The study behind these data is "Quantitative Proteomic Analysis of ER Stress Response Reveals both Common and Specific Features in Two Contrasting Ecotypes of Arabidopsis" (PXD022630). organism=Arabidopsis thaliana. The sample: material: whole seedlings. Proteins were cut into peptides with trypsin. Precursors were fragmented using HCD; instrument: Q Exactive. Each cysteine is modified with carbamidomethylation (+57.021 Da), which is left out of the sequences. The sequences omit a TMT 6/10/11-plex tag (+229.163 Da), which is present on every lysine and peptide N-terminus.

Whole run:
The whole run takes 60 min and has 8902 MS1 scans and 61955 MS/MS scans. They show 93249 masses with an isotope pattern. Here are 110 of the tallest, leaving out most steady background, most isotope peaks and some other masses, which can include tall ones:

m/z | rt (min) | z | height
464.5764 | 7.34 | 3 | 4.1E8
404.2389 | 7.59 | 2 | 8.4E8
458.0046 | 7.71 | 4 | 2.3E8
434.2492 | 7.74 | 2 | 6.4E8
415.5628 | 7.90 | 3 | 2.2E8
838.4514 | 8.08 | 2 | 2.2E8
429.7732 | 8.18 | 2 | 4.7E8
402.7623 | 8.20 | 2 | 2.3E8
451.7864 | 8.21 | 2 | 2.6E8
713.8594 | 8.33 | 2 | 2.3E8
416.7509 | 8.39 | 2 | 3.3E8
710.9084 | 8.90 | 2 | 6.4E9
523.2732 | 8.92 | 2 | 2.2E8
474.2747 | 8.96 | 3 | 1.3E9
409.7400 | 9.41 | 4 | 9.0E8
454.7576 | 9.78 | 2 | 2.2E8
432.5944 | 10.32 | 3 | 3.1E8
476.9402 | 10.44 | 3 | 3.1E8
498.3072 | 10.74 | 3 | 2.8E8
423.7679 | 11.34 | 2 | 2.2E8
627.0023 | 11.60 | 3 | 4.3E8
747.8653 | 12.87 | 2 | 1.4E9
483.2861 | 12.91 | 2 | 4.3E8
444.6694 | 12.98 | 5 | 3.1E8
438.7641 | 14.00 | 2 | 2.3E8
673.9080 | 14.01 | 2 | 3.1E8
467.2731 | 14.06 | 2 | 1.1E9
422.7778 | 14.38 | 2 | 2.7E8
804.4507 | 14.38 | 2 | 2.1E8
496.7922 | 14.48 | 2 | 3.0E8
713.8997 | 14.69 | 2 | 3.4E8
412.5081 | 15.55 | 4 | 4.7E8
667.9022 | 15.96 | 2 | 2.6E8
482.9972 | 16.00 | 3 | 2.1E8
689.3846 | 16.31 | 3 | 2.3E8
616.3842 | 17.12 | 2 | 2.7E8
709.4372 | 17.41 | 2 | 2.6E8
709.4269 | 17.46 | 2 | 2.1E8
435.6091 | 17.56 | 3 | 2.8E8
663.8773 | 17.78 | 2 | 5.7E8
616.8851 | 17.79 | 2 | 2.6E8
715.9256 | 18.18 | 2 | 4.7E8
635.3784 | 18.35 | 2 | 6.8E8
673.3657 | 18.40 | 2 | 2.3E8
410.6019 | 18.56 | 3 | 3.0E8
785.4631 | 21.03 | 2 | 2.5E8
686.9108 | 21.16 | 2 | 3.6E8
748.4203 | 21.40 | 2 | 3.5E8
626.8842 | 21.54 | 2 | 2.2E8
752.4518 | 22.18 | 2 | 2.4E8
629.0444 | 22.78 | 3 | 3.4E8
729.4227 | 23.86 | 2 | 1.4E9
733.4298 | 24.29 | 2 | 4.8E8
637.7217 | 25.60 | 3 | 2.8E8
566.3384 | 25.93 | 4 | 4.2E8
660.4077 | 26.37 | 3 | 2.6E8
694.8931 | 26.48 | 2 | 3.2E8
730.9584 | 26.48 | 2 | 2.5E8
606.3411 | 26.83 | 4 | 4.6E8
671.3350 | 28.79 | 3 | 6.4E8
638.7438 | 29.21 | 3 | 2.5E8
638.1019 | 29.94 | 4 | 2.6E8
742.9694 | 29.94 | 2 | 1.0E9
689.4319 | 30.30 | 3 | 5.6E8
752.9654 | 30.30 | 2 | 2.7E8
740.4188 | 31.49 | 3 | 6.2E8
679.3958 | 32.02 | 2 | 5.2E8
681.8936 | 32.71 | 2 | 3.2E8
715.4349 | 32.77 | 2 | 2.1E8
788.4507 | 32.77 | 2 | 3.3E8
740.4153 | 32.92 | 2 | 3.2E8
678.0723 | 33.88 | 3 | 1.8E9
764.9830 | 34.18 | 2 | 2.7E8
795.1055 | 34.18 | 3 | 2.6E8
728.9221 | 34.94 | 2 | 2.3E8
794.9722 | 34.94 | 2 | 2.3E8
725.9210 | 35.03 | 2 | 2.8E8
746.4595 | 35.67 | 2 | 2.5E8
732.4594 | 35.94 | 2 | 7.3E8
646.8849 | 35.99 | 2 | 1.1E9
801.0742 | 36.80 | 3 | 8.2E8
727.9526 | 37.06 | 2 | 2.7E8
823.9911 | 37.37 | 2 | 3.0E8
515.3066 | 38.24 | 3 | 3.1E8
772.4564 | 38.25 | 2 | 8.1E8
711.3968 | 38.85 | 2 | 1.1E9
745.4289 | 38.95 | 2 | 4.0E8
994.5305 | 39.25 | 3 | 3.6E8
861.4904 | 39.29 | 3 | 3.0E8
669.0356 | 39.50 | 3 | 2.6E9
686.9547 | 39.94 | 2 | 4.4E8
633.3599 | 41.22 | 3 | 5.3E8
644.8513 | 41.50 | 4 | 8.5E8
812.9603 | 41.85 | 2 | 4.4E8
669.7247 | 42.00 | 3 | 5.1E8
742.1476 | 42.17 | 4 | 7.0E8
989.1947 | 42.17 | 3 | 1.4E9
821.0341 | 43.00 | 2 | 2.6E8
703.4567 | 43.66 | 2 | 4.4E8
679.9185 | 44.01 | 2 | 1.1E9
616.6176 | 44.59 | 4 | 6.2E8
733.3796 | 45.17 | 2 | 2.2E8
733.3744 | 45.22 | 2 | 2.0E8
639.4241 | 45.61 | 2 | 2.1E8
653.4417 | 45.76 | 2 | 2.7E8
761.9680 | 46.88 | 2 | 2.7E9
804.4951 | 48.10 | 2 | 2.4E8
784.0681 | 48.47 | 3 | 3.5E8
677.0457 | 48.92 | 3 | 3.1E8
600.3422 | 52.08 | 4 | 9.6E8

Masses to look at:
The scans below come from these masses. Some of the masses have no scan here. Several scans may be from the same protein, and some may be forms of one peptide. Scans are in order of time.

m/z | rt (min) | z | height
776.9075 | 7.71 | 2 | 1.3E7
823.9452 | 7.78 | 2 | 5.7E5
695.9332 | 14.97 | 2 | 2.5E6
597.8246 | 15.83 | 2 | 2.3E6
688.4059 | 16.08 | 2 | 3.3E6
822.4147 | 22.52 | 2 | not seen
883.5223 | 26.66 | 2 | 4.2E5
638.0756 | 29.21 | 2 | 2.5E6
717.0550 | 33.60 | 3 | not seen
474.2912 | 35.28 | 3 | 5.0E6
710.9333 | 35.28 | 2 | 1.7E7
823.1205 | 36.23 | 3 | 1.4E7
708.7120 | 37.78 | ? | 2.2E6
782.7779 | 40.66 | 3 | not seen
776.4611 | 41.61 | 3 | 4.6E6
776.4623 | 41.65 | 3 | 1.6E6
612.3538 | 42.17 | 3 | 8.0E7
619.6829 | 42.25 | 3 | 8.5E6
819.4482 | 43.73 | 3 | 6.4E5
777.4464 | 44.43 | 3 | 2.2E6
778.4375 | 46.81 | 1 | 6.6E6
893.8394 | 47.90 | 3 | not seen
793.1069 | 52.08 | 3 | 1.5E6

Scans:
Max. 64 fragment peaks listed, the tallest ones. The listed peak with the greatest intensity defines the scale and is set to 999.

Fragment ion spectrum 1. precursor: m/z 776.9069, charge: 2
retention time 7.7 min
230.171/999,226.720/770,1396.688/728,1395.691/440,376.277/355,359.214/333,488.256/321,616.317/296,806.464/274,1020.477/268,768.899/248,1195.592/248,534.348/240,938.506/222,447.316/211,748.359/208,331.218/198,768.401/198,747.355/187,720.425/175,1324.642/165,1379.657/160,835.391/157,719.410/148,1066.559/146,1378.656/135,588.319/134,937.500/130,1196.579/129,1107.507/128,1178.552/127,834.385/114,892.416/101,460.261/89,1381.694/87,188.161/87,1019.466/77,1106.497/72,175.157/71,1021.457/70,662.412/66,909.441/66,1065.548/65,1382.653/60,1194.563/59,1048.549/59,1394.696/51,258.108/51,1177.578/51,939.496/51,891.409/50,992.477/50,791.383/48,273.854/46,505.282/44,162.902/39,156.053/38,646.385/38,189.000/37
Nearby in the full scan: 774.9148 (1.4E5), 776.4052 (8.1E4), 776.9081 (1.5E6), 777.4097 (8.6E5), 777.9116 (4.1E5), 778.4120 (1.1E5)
Proposed peptide: EEQMSGQSAK
Estimated confidence: 90%
Other possibilities: none
Protein: Glycine--tRNA ligase, mitochondrial 1 (At1g29880, O23627)
Marked peaks: 376.277 = y1, 447.316 = y2, 534.348 = y3, 662.412 = y4, 719.410 = y5, 806.464 = y6, 937.500 = y7, 1065.548 = y8, 359.214 = b1, 488.256 = b2, 616.317 = b3, 747.355 = b4, 834.385 = b5, 891.409 = b6, 1019.466 = b7, 1106.497 = b8, 1048.549 = y8-NH3, 331.218 = a1, 460.261 = a2, 588.319 = a3, 768.401 = precursor-NH3^2, 230.171 = whole tag, 768.899 = precursor-NH3^2 M+1

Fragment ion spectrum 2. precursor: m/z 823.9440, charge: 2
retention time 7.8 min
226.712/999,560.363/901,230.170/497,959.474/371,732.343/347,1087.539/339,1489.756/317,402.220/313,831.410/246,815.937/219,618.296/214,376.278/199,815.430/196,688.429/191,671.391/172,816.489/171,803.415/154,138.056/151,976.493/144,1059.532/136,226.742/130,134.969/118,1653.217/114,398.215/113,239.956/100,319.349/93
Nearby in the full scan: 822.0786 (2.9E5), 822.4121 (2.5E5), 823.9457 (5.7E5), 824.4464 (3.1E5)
Proposed peptide: GDSENVQQPSK
Estimated confidence: 90%
Other possibilities: none
Protein: Nuclear pore complex protein NUP50A (NUP50A, Q9C829)
Marked peaks: 376.278 = y1, 560.363 = y3, 688.429 = y4, 816.489 = y5, 402.220 = b2, 618.296 = b4, 732.343 = b5, 831.410 = b6, 959.474 = b7, 1087.539 = b8, 671.391 = y4-NH3, 803.415 = a6, 1059.532 = a8, 815.430 = precursor-NH3^2, 230.170 = whole tag, 815.937 = precursor-NH3^2 M+1

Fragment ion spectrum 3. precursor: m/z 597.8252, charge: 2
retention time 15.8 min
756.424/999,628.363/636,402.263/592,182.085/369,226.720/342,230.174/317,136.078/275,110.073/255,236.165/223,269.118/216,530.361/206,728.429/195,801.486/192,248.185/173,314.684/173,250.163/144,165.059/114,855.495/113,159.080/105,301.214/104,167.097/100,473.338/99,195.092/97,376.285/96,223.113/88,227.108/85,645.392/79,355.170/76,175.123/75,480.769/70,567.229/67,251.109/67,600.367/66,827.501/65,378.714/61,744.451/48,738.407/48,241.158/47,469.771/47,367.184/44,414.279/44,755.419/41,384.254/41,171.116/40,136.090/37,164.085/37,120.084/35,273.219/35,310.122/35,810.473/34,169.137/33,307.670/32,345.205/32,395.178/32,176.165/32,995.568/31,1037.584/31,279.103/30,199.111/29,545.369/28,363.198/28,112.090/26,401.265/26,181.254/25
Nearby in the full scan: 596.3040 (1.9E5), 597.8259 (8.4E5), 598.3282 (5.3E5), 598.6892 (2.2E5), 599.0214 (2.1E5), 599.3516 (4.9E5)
Proposed peptide: ATPEQVASY
Estimated confidence: 99%
Other possibilities: none
Protein: Fructose-bisphosphate aldolase 1, chloroplastic (FBA1, Q9SJU4)
Marked peaks: 182.085 = y1, 269.118 = y2, 301.214 = b1, 402.263 = b2, 628.363 = b4, 756.424 = b5, 855.495 = b6, 251.109 = y2-H2O, 384.254 = b2-H2O, 738.407 = b5-H2O, 273.219 = a1, 600.367 = a4, 728.429 = a5, 827.501 = a6, 159.080 = int AS, 171.116 = int VA, 199.111 = int TP, 227.108 = int PE, 355.170 = int PEQ, 136.078 = immonium Y, 230.174 = whole tag

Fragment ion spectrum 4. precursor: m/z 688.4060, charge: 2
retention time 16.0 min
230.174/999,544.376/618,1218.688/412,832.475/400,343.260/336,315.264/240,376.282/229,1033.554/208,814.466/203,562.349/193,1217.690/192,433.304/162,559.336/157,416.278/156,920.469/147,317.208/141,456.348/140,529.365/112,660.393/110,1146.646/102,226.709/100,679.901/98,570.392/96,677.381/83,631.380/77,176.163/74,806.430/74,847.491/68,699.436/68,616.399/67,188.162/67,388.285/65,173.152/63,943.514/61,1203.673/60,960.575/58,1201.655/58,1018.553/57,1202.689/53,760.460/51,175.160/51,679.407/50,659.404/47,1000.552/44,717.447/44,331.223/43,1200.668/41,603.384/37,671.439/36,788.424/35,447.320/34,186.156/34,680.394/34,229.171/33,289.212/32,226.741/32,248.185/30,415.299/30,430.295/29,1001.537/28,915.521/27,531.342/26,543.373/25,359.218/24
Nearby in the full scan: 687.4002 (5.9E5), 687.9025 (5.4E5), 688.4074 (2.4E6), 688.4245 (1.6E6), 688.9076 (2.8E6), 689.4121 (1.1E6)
Proposed peptide: ILNEDEGK
Estimated confidence: 99%
Other possibilities: none
Protein: UDP-glucuronic acid decarboxylase 1 (UXS1, Q8VZC0)
Marked peaks: 376.282 = y1, 433.304 = y2, 562.349 = y3, 677.381 = y4, 806.430 = y5, 920.469 = y6, 1033.554 = y7, 343.260 = b1, 456.348 = b2, 570.392 = b3, 699.436 = b4, 814.466 = b5, 943.514 = b6, 415.299 = y2-H2O, 416.278 = y2-NH3, 315.264 = a1, 671.439 = a4, 915.521 = a6, 679.407 = precursor-H2O^2, 679.901 = precursor-NH3^2, 230.174 = whole tag, 680.394 = precursor-NH3^2 M+1
Probably co-isolated: SVLSTDPAK [z=2] - 447.320 = y2, 529.365 = b3, 544.376 = y3, 616.399 = b4, 659.404 = y4, 717.447 = b5, 760.460 = y5, 832.475 = b6, 847.491 = y6, 960.575 = y7

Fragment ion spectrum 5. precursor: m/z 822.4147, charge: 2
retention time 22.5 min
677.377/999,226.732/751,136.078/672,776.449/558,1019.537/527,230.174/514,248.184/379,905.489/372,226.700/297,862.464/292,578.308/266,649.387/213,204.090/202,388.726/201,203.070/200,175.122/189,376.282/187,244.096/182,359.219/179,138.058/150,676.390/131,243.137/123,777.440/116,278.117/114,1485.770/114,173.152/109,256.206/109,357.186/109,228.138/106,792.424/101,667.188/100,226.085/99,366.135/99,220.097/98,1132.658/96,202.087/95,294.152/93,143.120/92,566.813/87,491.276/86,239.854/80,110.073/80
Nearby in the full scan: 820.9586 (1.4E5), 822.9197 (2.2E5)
Proposed peptide: SSSSVVENLEYNS
Estimated confidence: 99%
Other possibilities: none
Protein: Probable plastid-lipid-associated protein 9, chloroplastic (PAP9, Q9M2P7)
Marked peaks: 220.097 = y2, 491.276 = b3, 578.308 = b4, 677.377 = b5, 776.449 = b6, 905.489 = b7, 1019.537 = b8, 202.087 = y2-H2O, 203.070 = y2-NH3, 366.135 = y3-NH3, 649.387 = a5, 226.085 = int EN-H2O, 228.138 = int NL, 243.137 = int LE, 244.096 = int EN, 278.117 = int YN, 357.186 = int ENL, 136.078 = immonium Y, 230.174 = whole tag, 777.440 = b6 M+1

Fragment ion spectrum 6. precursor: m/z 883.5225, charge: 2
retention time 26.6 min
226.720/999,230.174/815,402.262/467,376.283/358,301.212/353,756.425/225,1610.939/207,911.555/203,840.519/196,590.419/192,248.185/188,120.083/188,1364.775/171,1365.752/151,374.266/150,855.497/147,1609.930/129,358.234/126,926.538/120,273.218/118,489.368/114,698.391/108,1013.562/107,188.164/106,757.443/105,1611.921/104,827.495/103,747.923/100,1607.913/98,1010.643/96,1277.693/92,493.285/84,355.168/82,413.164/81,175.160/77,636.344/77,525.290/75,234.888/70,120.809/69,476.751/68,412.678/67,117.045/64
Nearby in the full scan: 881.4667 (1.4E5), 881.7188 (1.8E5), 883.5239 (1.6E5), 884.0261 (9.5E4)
Compared with scan 3, this peptide measures about 571.39 Da heavier. Recurring here: scan 3's b1, b2, b5 and b6. Moved by the same mass: that scan's y2 to 840.519 (y5 here).
Proposed peptide: ATPEQVASYTLK
Estimated confidence: 99%
Other possibilities: none
Protein: Fructose-bisphosphate aldolase 1, chloroplastic (FBA1, Q9SJU4)
Marked peaks: 376.283 = y1, 489.368 = y2, 590.419 = y3, 840.519 = y5, 911.555 = y6, 1010.643 = y7, 1364.775 = y10, 301.212 = b1, 402.262 = b2, 756.425 = b5, 855.497 = b6, 926.538 = b7, 1013.562 = b8, 1277.693 = b10, 273.218 = a1, 374.266 = a2, 827.495 = a6, 355.168 = int PEQ, 230.174 = whole tag

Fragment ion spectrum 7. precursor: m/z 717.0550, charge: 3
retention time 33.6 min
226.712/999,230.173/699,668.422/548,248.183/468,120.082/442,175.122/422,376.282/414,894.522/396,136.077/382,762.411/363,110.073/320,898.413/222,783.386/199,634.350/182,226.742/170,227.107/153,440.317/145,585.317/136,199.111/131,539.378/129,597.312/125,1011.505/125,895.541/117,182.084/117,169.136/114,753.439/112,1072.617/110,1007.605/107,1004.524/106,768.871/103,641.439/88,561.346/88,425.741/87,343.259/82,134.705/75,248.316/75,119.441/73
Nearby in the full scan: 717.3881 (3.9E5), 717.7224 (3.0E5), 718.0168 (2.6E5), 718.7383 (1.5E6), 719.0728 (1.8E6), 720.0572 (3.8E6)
Proposed peptide: PIVEPEIMLDGEHGIDR
Estimated confidence: 99%
Other possibilities: none
Protein: Fructose-bisphosphate aldolase 1, chloroplastic (FBA1, Q9SJU4)
Marked peaks: 175.122 = y1, 597.312 = y5, 783.386 = y7, 898.413 = y8, 1011.505 = y9, 440.317 = b2, 539.378 = b3, 668.422 = b4, 894.522 = b6, 1007.605 = b7, 110.073 = immonium H, 230.173 = whole tag, 895.541 = b6 M+1

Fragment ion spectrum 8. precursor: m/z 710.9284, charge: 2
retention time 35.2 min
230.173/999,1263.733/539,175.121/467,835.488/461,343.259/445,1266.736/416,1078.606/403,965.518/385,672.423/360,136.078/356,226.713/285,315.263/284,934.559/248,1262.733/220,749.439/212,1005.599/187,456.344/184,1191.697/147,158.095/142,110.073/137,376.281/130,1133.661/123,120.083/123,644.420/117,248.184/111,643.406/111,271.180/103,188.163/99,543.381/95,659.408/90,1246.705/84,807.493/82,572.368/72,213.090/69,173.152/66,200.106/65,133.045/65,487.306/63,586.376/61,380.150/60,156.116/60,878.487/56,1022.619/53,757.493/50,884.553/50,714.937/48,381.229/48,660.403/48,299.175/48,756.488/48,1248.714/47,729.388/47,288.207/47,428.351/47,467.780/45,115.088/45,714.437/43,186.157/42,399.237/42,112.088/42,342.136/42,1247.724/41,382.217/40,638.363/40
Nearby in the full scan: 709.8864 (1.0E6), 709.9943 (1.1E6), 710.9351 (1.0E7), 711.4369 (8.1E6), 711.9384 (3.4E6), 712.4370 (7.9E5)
Proposed peptide: LISEYVAQLR
Estimated confidence: 99%
Other possibilities: none
Protein: Ferritin-4, chloroplastic (FER4, Q9S756)
Marked peaks: 175.121 = y1, 288.207 = y2, 487.306 = y4, 586.376 = y5, 749.439 = y6, 878.487 = y7, 965.518 = y8, 1078.606 = y9, 343.259 = b1, 456.344 = b2, 543.381 = b3, 672.423 = b4, 835.488 = b5, 934.559 = b6, 1005.599 = b7, 1133.661 = b8, 158.095 = y1-NH3, 271.180 = y2-NH3, 399.237 = y3-NH3, 315.263 = a1, 428.351 = a2, 644.420 = a4, 807.493 = a5, 200.106 = int AQ, 299.175 = int VAQ, 380.150 = int SEY, 112.088 = immonium R-NH3, 136.078 = immonium Y, 230.173 = whole tag

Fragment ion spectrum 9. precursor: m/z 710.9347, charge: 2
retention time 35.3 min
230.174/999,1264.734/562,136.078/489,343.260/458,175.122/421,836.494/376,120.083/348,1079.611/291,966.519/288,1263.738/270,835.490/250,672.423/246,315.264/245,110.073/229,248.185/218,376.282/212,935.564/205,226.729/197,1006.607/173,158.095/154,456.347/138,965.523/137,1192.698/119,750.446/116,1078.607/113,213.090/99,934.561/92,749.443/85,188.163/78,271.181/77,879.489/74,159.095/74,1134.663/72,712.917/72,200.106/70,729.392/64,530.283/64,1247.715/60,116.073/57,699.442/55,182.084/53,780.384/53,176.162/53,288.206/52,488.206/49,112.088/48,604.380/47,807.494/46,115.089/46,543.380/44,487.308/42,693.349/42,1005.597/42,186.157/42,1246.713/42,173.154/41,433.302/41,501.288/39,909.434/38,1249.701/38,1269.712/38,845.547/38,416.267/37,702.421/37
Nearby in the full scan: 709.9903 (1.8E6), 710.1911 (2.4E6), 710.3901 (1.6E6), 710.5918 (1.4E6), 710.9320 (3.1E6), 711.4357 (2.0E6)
Same precursor as scan 8 and at about the same time. Recurring here: that scan's b6, b7, y1, y2, y4, y6, y8 and y9.
Proposed peptide: LISEYVAQLR
Estimated confidence: 99%
Other possibilities: none
Protein: Ferritin-4, chloroplastic (FER4, Q9S756)
Marked peaks: 175.122 = y1, 288.206 = y2, 416.267 = y3, 487.308 = y4, 749.443 = y6, 965.523 = y8, 1078.607 = y9, 343.260 = b1, 456.347 = b2, 543.380 = b3, 672.423 = b4, 835.490 = b5, 934.561 = b6, 1005.597 = b7, 158.095 = y1-NH3, 271.181 = y2-NH3, 315.264 = a1, 807.494 = a5, 702.421 = precursor-NH3^2, 112.088 = immonium R-NH3, 136.078 = immonium Y, 230.174 = whole tag

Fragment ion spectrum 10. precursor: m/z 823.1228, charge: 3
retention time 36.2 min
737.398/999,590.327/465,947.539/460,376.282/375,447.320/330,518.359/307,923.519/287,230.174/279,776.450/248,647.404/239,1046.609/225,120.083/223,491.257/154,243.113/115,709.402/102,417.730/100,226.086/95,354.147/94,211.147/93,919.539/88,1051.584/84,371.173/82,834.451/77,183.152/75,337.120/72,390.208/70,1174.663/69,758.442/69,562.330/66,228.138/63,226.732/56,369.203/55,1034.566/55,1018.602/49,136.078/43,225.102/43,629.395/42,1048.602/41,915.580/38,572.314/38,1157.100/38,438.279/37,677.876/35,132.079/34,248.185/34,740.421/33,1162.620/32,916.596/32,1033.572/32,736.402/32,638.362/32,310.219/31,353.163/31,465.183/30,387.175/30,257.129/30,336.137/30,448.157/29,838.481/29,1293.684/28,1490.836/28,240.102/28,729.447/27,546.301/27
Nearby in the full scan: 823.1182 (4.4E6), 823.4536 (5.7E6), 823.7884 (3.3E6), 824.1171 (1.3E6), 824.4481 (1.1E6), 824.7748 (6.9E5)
Proposed peptide: CTVFPLVQNQQFEEAAK
Estimated confidence: 99%
Other possibilities: none
Protein: a variant or close relative of Glycine--tRNA ligase, mitochondrial 1 (At1g29880, O23627)
Marked peaks: 376.282 = y1, 447.320 = y2, 518.359 = y3, 647.404 = y4, 776.450 = y5, 923.519 = y6, 1051.584 = y7, 1293.684 = y9, 390.208 = b1, 491.257 = b2, 590.327 = b3, 737.398 = b4, 834.451 = b5, 947.539 = b6, 1046.609 = b7, 1174.663 = b8, 629.395 = y4-H2O, 758.442 = y5-H2O, 1033.572 = y7-H2O, 1162.620 = y8-NH3, 572.314 = b3-H2O, 562.330 = a3, 709.402 = a4, 919.539 = a6, 1018.602 = a7, 183.152 = int PL-CO, 211.147 = int PL, 228.138 = int VQ, 243.113 = int QN, 257.129 = int QQ, 310.219 = int PLV, 371.173 = int QNQ, 438.279 = int PLVQ, 120.083 = immonium F, 230.174 = whole tag

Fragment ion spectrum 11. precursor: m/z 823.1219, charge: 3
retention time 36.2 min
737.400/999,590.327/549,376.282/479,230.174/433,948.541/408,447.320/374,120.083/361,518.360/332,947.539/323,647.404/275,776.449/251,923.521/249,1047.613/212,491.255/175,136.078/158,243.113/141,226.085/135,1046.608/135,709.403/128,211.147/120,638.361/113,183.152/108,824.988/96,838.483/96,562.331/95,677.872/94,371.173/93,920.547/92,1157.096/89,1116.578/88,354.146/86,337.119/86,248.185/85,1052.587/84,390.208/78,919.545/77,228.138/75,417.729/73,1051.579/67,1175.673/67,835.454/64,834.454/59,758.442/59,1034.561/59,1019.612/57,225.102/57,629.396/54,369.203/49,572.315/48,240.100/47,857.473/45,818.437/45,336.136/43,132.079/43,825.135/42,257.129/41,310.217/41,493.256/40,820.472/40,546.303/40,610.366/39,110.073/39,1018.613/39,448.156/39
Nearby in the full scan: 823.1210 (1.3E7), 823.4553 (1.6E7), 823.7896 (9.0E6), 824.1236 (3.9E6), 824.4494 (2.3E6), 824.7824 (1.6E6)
The same precursor as scan 10 and at about the same time. The peaks in common include that scan's b7, y1, y2, y3, y4, y5, y6 and y7.
Proposed peptide: CTVFPLVQNQQFEEAAK
Estimated confidence: 99%
Other possibilities: none
Protein: a variant or close relative of Glycine--tRNA ligase, mitochondrial 1 (At1g29880, O23627)
Marked peaks: 376.282 = y1, 447.320 = y2, 518.360 = y3, 647.404 = y4, 776.449 = y5, 923.521 = y6, 1051.579 = y7, 390.208 = b1, 491.255 = b2, 590.327 = b3, 737.400 = b4, 834.454 = b5, 947.539 = b6, 1046.608 = b7, 629.396 = y4-H2O, 758.442 = y5-H2O, 1034.561 = y7-NH3, 857.473 = y13-NH3^2, 572.315 = b3-H2O, 562.331 = a3, 709.403 = a4, 919.545 = a6, 1018.613 = a7, 183.152 = int PL-CO, 211.147 = int PL, 228.138 = int VQ, 243.113 = int QN, 257.129 = int QQ, 310.217 = int PLV, 371.173 = int QNQ, 120.083 = immonium F, 230.174 = whole tag, 1052.587 = y7 M+1

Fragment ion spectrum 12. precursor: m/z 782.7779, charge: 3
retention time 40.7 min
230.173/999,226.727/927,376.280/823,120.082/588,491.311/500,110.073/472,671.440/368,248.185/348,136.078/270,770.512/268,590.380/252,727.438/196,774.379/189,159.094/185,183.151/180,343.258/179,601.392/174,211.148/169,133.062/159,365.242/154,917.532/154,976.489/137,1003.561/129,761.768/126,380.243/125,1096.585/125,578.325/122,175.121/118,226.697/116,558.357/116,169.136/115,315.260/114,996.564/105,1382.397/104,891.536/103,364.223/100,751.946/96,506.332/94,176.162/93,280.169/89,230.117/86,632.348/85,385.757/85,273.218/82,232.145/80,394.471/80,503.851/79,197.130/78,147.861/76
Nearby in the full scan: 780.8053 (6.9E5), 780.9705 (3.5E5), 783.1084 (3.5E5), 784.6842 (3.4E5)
Proposed peptide: LQSIVM[+15.9949]PLSEFEHVDK
Estimated confidence: 99%
Other possibilities: none
Protein: Ferritin-4, chloroplastic (FER4, Q9S756)
Marked peaks: 376.280 = y1, 491.311 = y2, 590.380 = y3, 727.438 = y4, 364.223 = y4^2, 1003.561 = y6, 343.258 = b1, 558.357 = b3, 671.440 = b4, 770.512 = b5, 917.532 = b6, 315.260 = a1, 183.151 = int PL-CO, 211.148 = int PL, 110.073 = immonium H, 120.082 = immonium F, 230.173 = whole tag

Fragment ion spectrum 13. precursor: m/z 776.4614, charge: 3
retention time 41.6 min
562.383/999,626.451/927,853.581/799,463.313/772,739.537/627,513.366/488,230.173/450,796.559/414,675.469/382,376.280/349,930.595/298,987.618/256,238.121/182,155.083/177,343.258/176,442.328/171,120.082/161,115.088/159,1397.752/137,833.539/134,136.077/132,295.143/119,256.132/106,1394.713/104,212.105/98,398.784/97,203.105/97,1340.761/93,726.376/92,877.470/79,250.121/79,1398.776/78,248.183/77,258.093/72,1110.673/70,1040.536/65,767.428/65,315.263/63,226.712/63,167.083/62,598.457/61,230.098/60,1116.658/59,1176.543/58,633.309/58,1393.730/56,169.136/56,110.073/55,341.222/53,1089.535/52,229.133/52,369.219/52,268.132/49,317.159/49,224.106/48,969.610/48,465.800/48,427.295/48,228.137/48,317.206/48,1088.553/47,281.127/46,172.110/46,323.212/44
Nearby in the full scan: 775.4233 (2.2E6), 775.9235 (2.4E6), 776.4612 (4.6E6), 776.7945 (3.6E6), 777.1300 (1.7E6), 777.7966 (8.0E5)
Proposed peptide: IVALIGGPCTEGPGTIVSK
Estimated confidence: 99%
Other possibilities: none
Protein: Protein transport protein SEC23 E (SEC23E, Q9LUG1)
Marked peaks: 376.280 = y1, 463.313 = y2, 562.383 = y3, 675.469 = y4, 833.539 = y6, 930.595 = y7, 465.800 = y7^2, 987.618 = y8, 1116.658 = y9, 343.258 = b1, 442.328 = b2, 513.366 = b3, 626.451 = b4, 739.537 = b5, 796.559 = b6, 853.581 = b7, 1110.673 = b9, 1340.761 = b11, 969.610 = y8-H2O, 315.263 = a1, 598.457 = a4, 155.083 = int GP, 212.105 = int GGP, 228.137 = int IGG, 230.098 = int PC-CO, 238.121 = int PGT-H2O, 256.132 = int PGT, 258.093 = int PC, 341.222 = int LIGG, 369.219 = int PGTI, 230.173 = whole tag

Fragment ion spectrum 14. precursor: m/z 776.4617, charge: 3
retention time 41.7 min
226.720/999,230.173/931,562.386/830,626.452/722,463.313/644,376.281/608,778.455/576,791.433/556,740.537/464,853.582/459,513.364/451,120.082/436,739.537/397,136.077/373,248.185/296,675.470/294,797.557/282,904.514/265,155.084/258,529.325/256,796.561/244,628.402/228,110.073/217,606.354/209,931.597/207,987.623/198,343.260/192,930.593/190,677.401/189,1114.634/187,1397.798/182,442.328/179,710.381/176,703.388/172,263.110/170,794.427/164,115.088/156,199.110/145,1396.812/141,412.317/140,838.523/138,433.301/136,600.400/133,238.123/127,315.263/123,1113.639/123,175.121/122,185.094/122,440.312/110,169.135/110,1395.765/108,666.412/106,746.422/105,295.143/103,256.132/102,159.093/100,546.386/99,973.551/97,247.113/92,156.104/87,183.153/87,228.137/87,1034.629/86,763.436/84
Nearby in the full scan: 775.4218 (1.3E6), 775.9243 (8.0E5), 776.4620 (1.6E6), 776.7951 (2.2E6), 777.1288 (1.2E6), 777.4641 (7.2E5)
Same precursor as scan 13 and at about the same time. Recurring here: that scan's b6, b7, y1, y2, y3, y4, y7 and y8.
Proposed peptide: IVALIGGPCTEGPGTIVSK
Estimated confidence: 99%
Other possibilities: none
Protein: Protein transport protein SEC23 E (SEC23E, Q9LUG1)
Marked peaks: 376.281 = y1, 463.313 = y2, 562.386 = y3, 675.470 = y4, 930.593 = y7, 987.623 = y8, 343.260 = b1, 442.328 = b2, 513.364 = b3, 626.452 = b4, 739.537 = b5, 796.561 = b6, 853.582 = b7, 1397.798 = b12, 315.263 = a1, 228.137 = int IGG, 238.123 = int PGT-H2O, 256.132 = int PGT, 230.173 = whole tag, 931.597 = y7 M+1

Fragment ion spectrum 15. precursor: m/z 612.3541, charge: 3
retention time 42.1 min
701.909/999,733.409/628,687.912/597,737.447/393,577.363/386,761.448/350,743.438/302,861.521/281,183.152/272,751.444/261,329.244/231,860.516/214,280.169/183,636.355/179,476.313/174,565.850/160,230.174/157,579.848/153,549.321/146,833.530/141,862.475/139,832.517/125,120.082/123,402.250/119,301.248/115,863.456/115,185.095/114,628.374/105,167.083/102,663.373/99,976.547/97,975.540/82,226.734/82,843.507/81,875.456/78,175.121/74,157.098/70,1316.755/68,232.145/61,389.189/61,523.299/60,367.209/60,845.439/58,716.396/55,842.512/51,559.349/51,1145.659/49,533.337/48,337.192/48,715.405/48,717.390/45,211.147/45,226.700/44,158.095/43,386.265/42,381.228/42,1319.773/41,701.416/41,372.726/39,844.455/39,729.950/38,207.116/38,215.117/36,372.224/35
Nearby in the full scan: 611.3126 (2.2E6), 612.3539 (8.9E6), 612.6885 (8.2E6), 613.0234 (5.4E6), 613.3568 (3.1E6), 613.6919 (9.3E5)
Proposed peptide: VFTPSVIEPSFGIGR
Estimated confidence: 99%
Other possibilities: none
Protein: Glycine--tRNA ligase, mitochondrial 1 (At1g29880, O23627)
Marked peaks: 175.121 = y1, 232.145 = y2, 402.250 = y4, 549.321 = y5, 636.355 = y6, 733.409 = y7, 367.209 = y7^2, 975.540 = y9, 329.244 = b1, 476.313 = b2, 577.363 = b3, 761.448 = b5, 860.516 = b6, 158.095 = y1-NH3, 215.117 = y2-NH3, 715.405 = y7-H2O, 559.349 = b3-H2O, 743.438 = b5-H2O, 842.512 = b6-H2O, 301.248 = a1, 832.517 = a6, 157.098 = int PS-CO, 167.083 = int PS-H2O, 185.095 = int PS, 389.189 = int PSFG, 120.082 = immonium F, 230.174 = whole tag, 976.547 = y9 M+1

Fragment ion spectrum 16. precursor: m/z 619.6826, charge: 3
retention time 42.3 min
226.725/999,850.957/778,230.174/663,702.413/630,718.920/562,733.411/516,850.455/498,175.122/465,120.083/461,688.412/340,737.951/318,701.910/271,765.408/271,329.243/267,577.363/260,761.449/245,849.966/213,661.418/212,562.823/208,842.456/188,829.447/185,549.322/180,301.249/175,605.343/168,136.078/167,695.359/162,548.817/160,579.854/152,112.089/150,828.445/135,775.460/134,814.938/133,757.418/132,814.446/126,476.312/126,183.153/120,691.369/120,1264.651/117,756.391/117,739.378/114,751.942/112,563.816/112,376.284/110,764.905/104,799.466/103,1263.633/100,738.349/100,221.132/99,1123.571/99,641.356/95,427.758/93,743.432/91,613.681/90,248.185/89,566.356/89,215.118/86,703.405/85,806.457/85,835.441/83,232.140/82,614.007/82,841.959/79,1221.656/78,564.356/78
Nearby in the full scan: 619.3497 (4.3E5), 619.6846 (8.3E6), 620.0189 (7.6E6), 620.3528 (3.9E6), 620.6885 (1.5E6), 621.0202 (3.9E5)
Relative to scan 15, this peptide measures about 21.99 Da heavier. The peaks in common include that scan's b1, b2, b3, b5, y1, y2, y5 and y7.
Proposed peptide: VFTPSVIEPSFGIGR and a sodium ion in place of a proton (+21.982 Da), position not fixed by the fragments
Estimated confidence: 90%
Other possibilities: none
Protein: Glycine--tRNA ligase, mitochondrial 1 (At1g29880, O23627)
Marked peaks: 175.122 = y1, 232.140 = y2, 549.322 = y5, 733.411 = y7, 691.369 = y13^2, 764.905 = y14^2, 329.243 = b1, 476.312 = b2, 577.363 = b3, 761.449 = b5, 215.118 = y2-NH3, 756.391 = y14-NH3^2, 743.432 = b5-H2O, 301.249 = a1, 613.681 = precursor-H2O^3, 614.007 = precursor-NH3^3, 112.089 = immonium R-NH3, 120.083 = immonium F, 230.174 = whole tag

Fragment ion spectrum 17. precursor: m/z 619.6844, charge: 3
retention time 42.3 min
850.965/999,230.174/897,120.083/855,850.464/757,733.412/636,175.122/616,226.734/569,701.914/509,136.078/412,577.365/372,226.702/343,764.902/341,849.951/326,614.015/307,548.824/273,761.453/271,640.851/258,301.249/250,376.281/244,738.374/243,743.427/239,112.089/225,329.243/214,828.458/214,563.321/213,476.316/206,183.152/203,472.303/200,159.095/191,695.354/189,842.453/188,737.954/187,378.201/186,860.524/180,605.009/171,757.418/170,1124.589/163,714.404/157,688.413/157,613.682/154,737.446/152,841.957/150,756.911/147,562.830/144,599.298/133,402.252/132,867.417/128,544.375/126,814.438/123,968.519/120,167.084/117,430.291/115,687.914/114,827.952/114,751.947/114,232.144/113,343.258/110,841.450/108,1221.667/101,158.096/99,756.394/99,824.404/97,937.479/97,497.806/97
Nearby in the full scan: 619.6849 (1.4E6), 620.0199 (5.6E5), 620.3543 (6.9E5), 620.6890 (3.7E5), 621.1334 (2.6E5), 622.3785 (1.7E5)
The same precursor as scan 16 and at about the same time. Recurring here: scan 16's b1, b2, b3, b5, y1, y2, y7 and y14^2.
Proposed peptide: VFTPSVIEPSFGIGR and a sodium ion in place of a proton (+21.982 Da), position not fixed by the fragments
Estimated confidence: 90%
Other possibilities: none
Protein: Glycine--tRNA ligase, mitochondrial 1 (At1g29880, O23627)
Marked peaks: 175.122 = y1, 232.144 = y2, 402.252 = y4, 733.412 = y7, 640.851 = y12^2, 764.902 = y14^2, 329.243 = b1, 476.316 = b2, 577.365 = b3, 761.453 = b5, 860.524 = b6, 158.096 = y1-NH3, 867.417 = y8-NH3, 756.394 = y14-NH3^2, 301.249 = a1, 613.682 = precursor-H2O^3, 614.015 = precursor-NH3^3, 112.089 = immonium R-NH3, 120.083 = immonium F, 230.174 = whole tag

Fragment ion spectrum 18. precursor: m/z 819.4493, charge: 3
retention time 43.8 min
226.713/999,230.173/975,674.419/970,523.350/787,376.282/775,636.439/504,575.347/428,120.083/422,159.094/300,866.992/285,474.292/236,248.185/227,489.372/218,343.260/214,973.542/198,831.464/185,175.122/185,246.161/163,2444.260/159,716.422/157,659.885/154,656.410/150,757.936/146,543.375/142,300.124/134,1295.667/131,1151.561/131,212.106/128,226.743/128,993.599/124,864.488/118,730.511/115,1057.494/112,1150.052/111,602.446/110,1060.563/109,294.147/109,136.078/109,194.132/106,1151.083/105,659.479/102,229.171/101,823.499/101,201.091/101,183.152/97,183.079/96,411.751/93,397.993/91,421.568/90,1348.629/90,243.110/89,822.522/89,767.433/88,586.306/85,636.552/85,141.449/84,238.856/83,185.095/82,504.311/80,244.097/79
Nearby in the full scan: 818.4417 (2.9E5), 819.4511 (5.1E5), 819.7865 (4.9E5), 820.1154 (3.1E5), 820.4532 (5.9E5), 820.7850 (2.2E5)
Proposed peptide: LMTVPSDSTSGSAGNWLFK
Estimated confidence: 99%
Other possibilities: none
Protein: 26S proteasome non-ATPase regulatory subunit 2 homolog B (RPN1B, Q6XJG8)
Marked peaks: 376.282 = y1, 523.350 = y2, 636.439 = y3, 822.522 = y4, 411.751 = y4^2, 993.599 = y6, 1295.667 = y10, 343.260 = b1, 474.292 = b2, 575.347 = b3, 674.419 = b4, 973.542 = b7, 1060.563 = b8, 656.410 = b4-H2O, 185.095 = int PS, 243.110 = int AGN, 300.124 = int PSD, 120.083 = immonium F, 159.094 = immonium W, 230.173 = whole tag

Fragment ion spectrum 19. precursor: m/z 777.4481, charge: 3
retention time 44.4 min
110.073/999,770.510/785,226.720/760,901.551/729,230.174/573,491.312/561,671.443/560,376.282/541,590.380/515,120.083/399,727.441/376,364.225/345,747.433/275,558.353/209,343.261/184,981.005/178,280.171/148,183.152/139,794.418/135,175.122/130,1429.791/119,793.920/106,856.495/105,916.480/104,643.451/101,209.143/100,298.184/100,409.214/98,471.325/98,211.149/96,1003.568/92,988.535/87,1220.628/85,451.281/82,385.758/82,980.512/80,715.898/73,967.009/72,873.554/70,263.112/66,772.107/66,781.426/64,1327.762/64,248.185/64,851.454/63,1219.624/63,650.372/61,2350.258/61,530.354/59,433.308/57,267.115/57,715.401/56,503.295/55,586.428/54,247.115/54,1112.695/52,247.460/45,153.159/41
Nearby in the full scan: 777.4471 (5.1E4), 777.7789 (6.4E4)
Relative to scan 12, the neutral mass is about 15.99 Da lighter. Shared peaks include that scan's b4, b5, y1, y2, y3, y4, y4^2 and y6. Moved by the same mass: that scan's b6 to 901.551.
Proposed peptide: LQSIVMPLSEFEHVDK
Estimated confidence: 99%
Other possibilities: none
Protein: Ferritin-4, chloroplastic (FER4, Q9S756)
Marked peaks: 376.282 = y1, 491.312 = y2, 590.380 = y3, 727.441 = y4, 364.225 = y4^2, 856.495 = y5, 1003.568 = y6, 1219.624 = y8, 1429.791 = y10, 715.401 = y10^2, 343.261 = b1, 471.325 = b2, 558.353 = b3, 671.443 = b4, 770.510 = b5, 901.551 = b6, 1327.762 = b10, 530.354 = a3, 643.451 = a4, 873.554 = a6, 183.152 = int PL-CO, 211.149 = int PL, 267.115 = int EH, 280.171 = int PLS-H2O, 298.184 = int PLS, 110.073 = immonium H, 120.083 = immonium F, 230.174 = whole tag, 715.898 = y10^2 M+1, 1220.628 = y8 M+1

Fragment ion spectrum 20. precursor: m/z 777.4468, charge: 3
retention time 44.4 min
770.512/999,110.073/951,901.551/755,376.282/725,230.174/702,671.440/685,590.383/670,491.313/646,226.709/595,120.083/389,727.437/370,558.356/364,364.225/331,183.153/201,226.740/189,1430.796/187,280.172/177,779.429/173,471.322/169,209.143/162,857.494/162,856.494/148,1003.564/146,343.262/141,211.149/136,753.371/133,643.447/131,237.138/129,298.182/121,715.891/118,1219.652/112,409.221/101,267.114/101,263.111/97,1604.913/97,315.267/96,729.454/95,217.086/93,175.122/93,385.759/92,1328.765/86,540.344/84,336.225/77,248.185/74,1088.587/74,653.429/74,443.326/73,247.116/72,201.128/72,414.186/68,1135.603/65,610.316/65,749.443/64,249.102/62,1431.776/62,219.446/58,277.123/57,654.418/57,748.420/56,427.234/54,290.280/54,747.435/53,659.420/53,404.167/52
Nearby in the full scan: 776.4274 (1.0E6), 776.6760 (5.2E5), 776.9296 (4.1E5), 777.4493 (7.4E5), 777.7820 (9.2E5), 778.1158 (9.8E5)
The same precursor as scan 19 and at about the same time. Recurring here: that scan's b6, y1, y2, y3, y4, y4^2, y5 and y6.
Proposed peptide: LQSIVMPLSEFEHVDK
Estimated confidence: 99%
Other possibilities: none
Protein: Ferritin-4, chloroplastic (FER4, Q9S756)
Marked peaks: 376.282 = y1, 491.313 = y2, 590.383 = y3, 727.437 = y4, 364.225 = y4^2, 856.494 = y5, 1003.564 = y6, 1219.652 = y8, 610.316 = y8^2, 343.262 = b1, 471.322 = b2, 558.356 = b3, 671.440 = b4, 770.512 = b5, 901.551 = b6, 540.344 = b3-H2O, 653.429 = b4-H2O, 654.418 = b4-NH3, 315.267 = a1, 443.326 = a2, 643.447 = a4, 183.153 = int PL-CO, 201.128 = int SI, 209.143 = int HV-CO, 211.149 = int PL, 217.086 = int SE, 237.138 = int HV, 249.102 = int EH-H2O, 267.114 = int EH, 277.123 = int EF, 280.172 = int PLS-H2O, 298.182 = int PLS, 414.186 = int FEH, 427.234 = int PLSE, 110.073 = immonium H, 120.083 = immonium F, 230.174 = whole tag, 857.494 = y5 M+1

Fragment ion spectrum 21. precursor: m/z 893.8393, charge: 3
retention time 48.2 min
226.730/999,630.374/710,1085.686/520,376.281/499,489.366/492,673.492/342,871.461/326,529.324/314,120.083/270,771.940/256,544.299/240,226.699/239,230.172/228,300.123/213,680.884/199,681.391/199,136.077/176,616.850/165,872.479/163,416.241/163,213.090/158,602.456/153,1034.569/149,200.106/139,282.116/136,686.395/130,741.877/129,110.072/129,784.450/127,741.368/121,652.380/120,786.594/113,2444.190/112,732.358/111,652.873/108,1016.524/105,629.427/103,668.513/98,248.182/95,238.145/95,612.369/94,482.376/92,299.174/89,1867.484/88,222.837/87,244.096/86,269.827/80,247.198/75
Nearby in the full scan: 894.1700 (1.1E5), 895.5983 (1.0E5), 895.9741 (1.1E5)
Proposed peptide: DAITPGSYFGNEIPDSIAIIK
Estimated confidence: 99%
Other possibilities: none
Protein: Gamma-glutamyl peptidase 1 (GGP1, Q9M0A7)
Marked peaks: 376.281 = y1, 489.366 = y2, 602.456 = y3, 673.492 = y4, 1085.686 = y8, 416.241 = b2, 529.324 = b3, 630.374 = b4, 784.450 = b6, 612.369 = b4-H2O, 1016.524 = b8-H2O, 213.090 = int PD, 244.096 = int NE, 282.116 = int PDS-H2O, 300.123 = int PDS, 120.083 = immonium F, 136.077 = immonium Y, 230.172 = whole tag

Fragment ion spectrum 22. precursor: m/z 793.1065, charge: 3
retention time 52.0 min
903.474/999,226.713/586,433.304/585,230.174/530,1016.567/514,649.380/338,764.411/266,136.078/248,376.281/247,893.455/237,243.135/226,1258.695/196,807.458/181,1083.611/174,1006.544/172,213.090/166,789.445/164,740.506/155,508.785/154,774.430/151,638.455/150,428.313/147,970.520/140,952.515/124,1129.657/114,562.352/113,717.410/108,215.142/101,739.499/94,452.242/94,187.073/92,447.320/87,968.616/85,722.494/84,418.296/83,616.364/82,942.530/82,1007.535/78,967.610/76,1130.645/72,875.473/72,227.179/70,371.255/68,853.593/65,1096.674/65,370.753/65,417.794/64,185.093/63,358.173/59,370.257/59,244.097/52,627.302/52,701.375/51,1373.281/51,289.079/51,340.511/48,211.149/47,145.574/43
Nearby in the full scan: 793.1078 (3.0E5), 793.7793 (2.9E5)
Proposed peptide: LSGETGEILEILEDSEGK
Estimated confidence: 99%
Other possibilities: none
Protein: Protein STRICTOSIDINE SYNTHASE-LIKE 8 (SSL8, Q9M1J7)
Marked peaks: 376.281 = y1, 433.304 = y2, 562.352 = y3, 649.380 = y4, 764.411 = y5, 893.455 = y6, 1006.544 = y7, 616.364 = b4, 717.410 = b5, 774.430 = b6, 903.474 = b7, 1016.567 = b8, 1129.657 = b9, 1258.695 = b10, 875.473 = a7, 187.073 = int GE, 215.142 = int EI-CO, 227.179 = int IL, 243.135 = int EI, 358.173 = int LED, 230.174 = whole tag, 1007.535 = y7 M+1, 1130.645 = b9 M+1

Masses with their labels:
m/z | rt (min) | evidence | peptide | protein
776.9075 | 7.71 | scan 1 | EEQMSGQSAK | At1g29880
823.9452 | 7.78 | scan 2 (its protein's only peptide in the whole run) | GDSENVQQPSK | NUP50A (rests on one peptide)
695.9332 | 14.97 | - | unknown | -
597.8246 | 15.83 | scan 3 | ATPEQVASY | FBA1
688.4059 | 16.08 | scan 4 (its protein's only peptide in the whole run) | ILNEDEGK | UXS1 (rests on one peptide)
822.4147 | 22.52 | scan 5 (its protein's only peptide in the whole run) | SSSSVVENLEYNS | PAP9 (rests on one peptide)
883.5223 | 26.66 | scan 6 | ATPEQVASYTLK | FBA1
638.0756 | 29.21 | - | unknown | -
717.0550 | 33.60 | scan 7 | PIVEPEIMLDGEHGIDR | FBA1
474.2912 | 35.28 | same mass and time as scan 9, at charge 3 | LISEYVAQLR | FER4
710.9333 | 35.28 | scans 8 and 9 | LISEYVAQLR | FER4
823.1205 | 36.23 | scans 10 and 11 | CTVFPLVQNQQFEEAAK | a variant or close relative of At1g29880
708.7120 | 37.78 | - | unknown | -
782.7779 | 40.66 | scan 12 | LQSIVM[+15.9949]PLSEFEHVDK | FER4
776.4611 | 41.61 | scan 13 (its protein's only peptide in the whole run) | IVALIGGPCTEGPGTIVSK | SEC23E (rests on one peptide)
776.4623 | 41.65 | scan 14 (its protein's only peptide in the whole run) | IVALIGGPCTEGPGTIVSK | SEC23E (rests on one peptide)
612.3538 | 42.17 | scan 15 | VFTPSVIEPSFGIGR | At1g29880
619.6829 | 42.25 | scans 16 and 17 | VFTPSVIEPSFGIGR with a sodium ion in place of a proton (+21.982 Da); the site is not settled | At1g29880
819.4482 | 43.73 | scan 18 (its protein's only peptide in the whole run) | LMTVPSDSTSGSAGNWLFK | RPN1B (rests on one peptide)
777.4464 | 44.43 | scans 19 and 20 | LQSIVMPLSEFEHVDK | FER4
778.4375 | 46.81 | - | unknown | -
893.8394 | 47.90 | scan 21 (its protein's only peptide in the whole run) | DAITPGSYFGNEIPDSIAIIK | GGP1 (rests on one peptide)
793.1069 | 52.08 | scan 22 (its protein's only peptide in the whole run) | LSGETGEILEILEDSEGK | SSL8 (rests on one peptide)

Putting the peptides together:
- Scans 1, 10, 11, 15, 16 and 17: 3 peptides of Glycine--tRNA ligase, mitochondrial 1 (At1g29880, O23627) or of its close relatives.
- Scans 3, 6 and 7: 3 peptides of Fructose-bisphosphate aldolase 1, chloroplastic (FBA1, Q9SJU4). These scans cover residues 223-239 and 282-293 of its 399 residues.
- Scans 8, 9, 12, 19 and 20: 2 peptides of Ferritin-4, chloroplastic (FER4, Q9S756). These scans cover residues 163-178 and 232-241 of its 259 residues.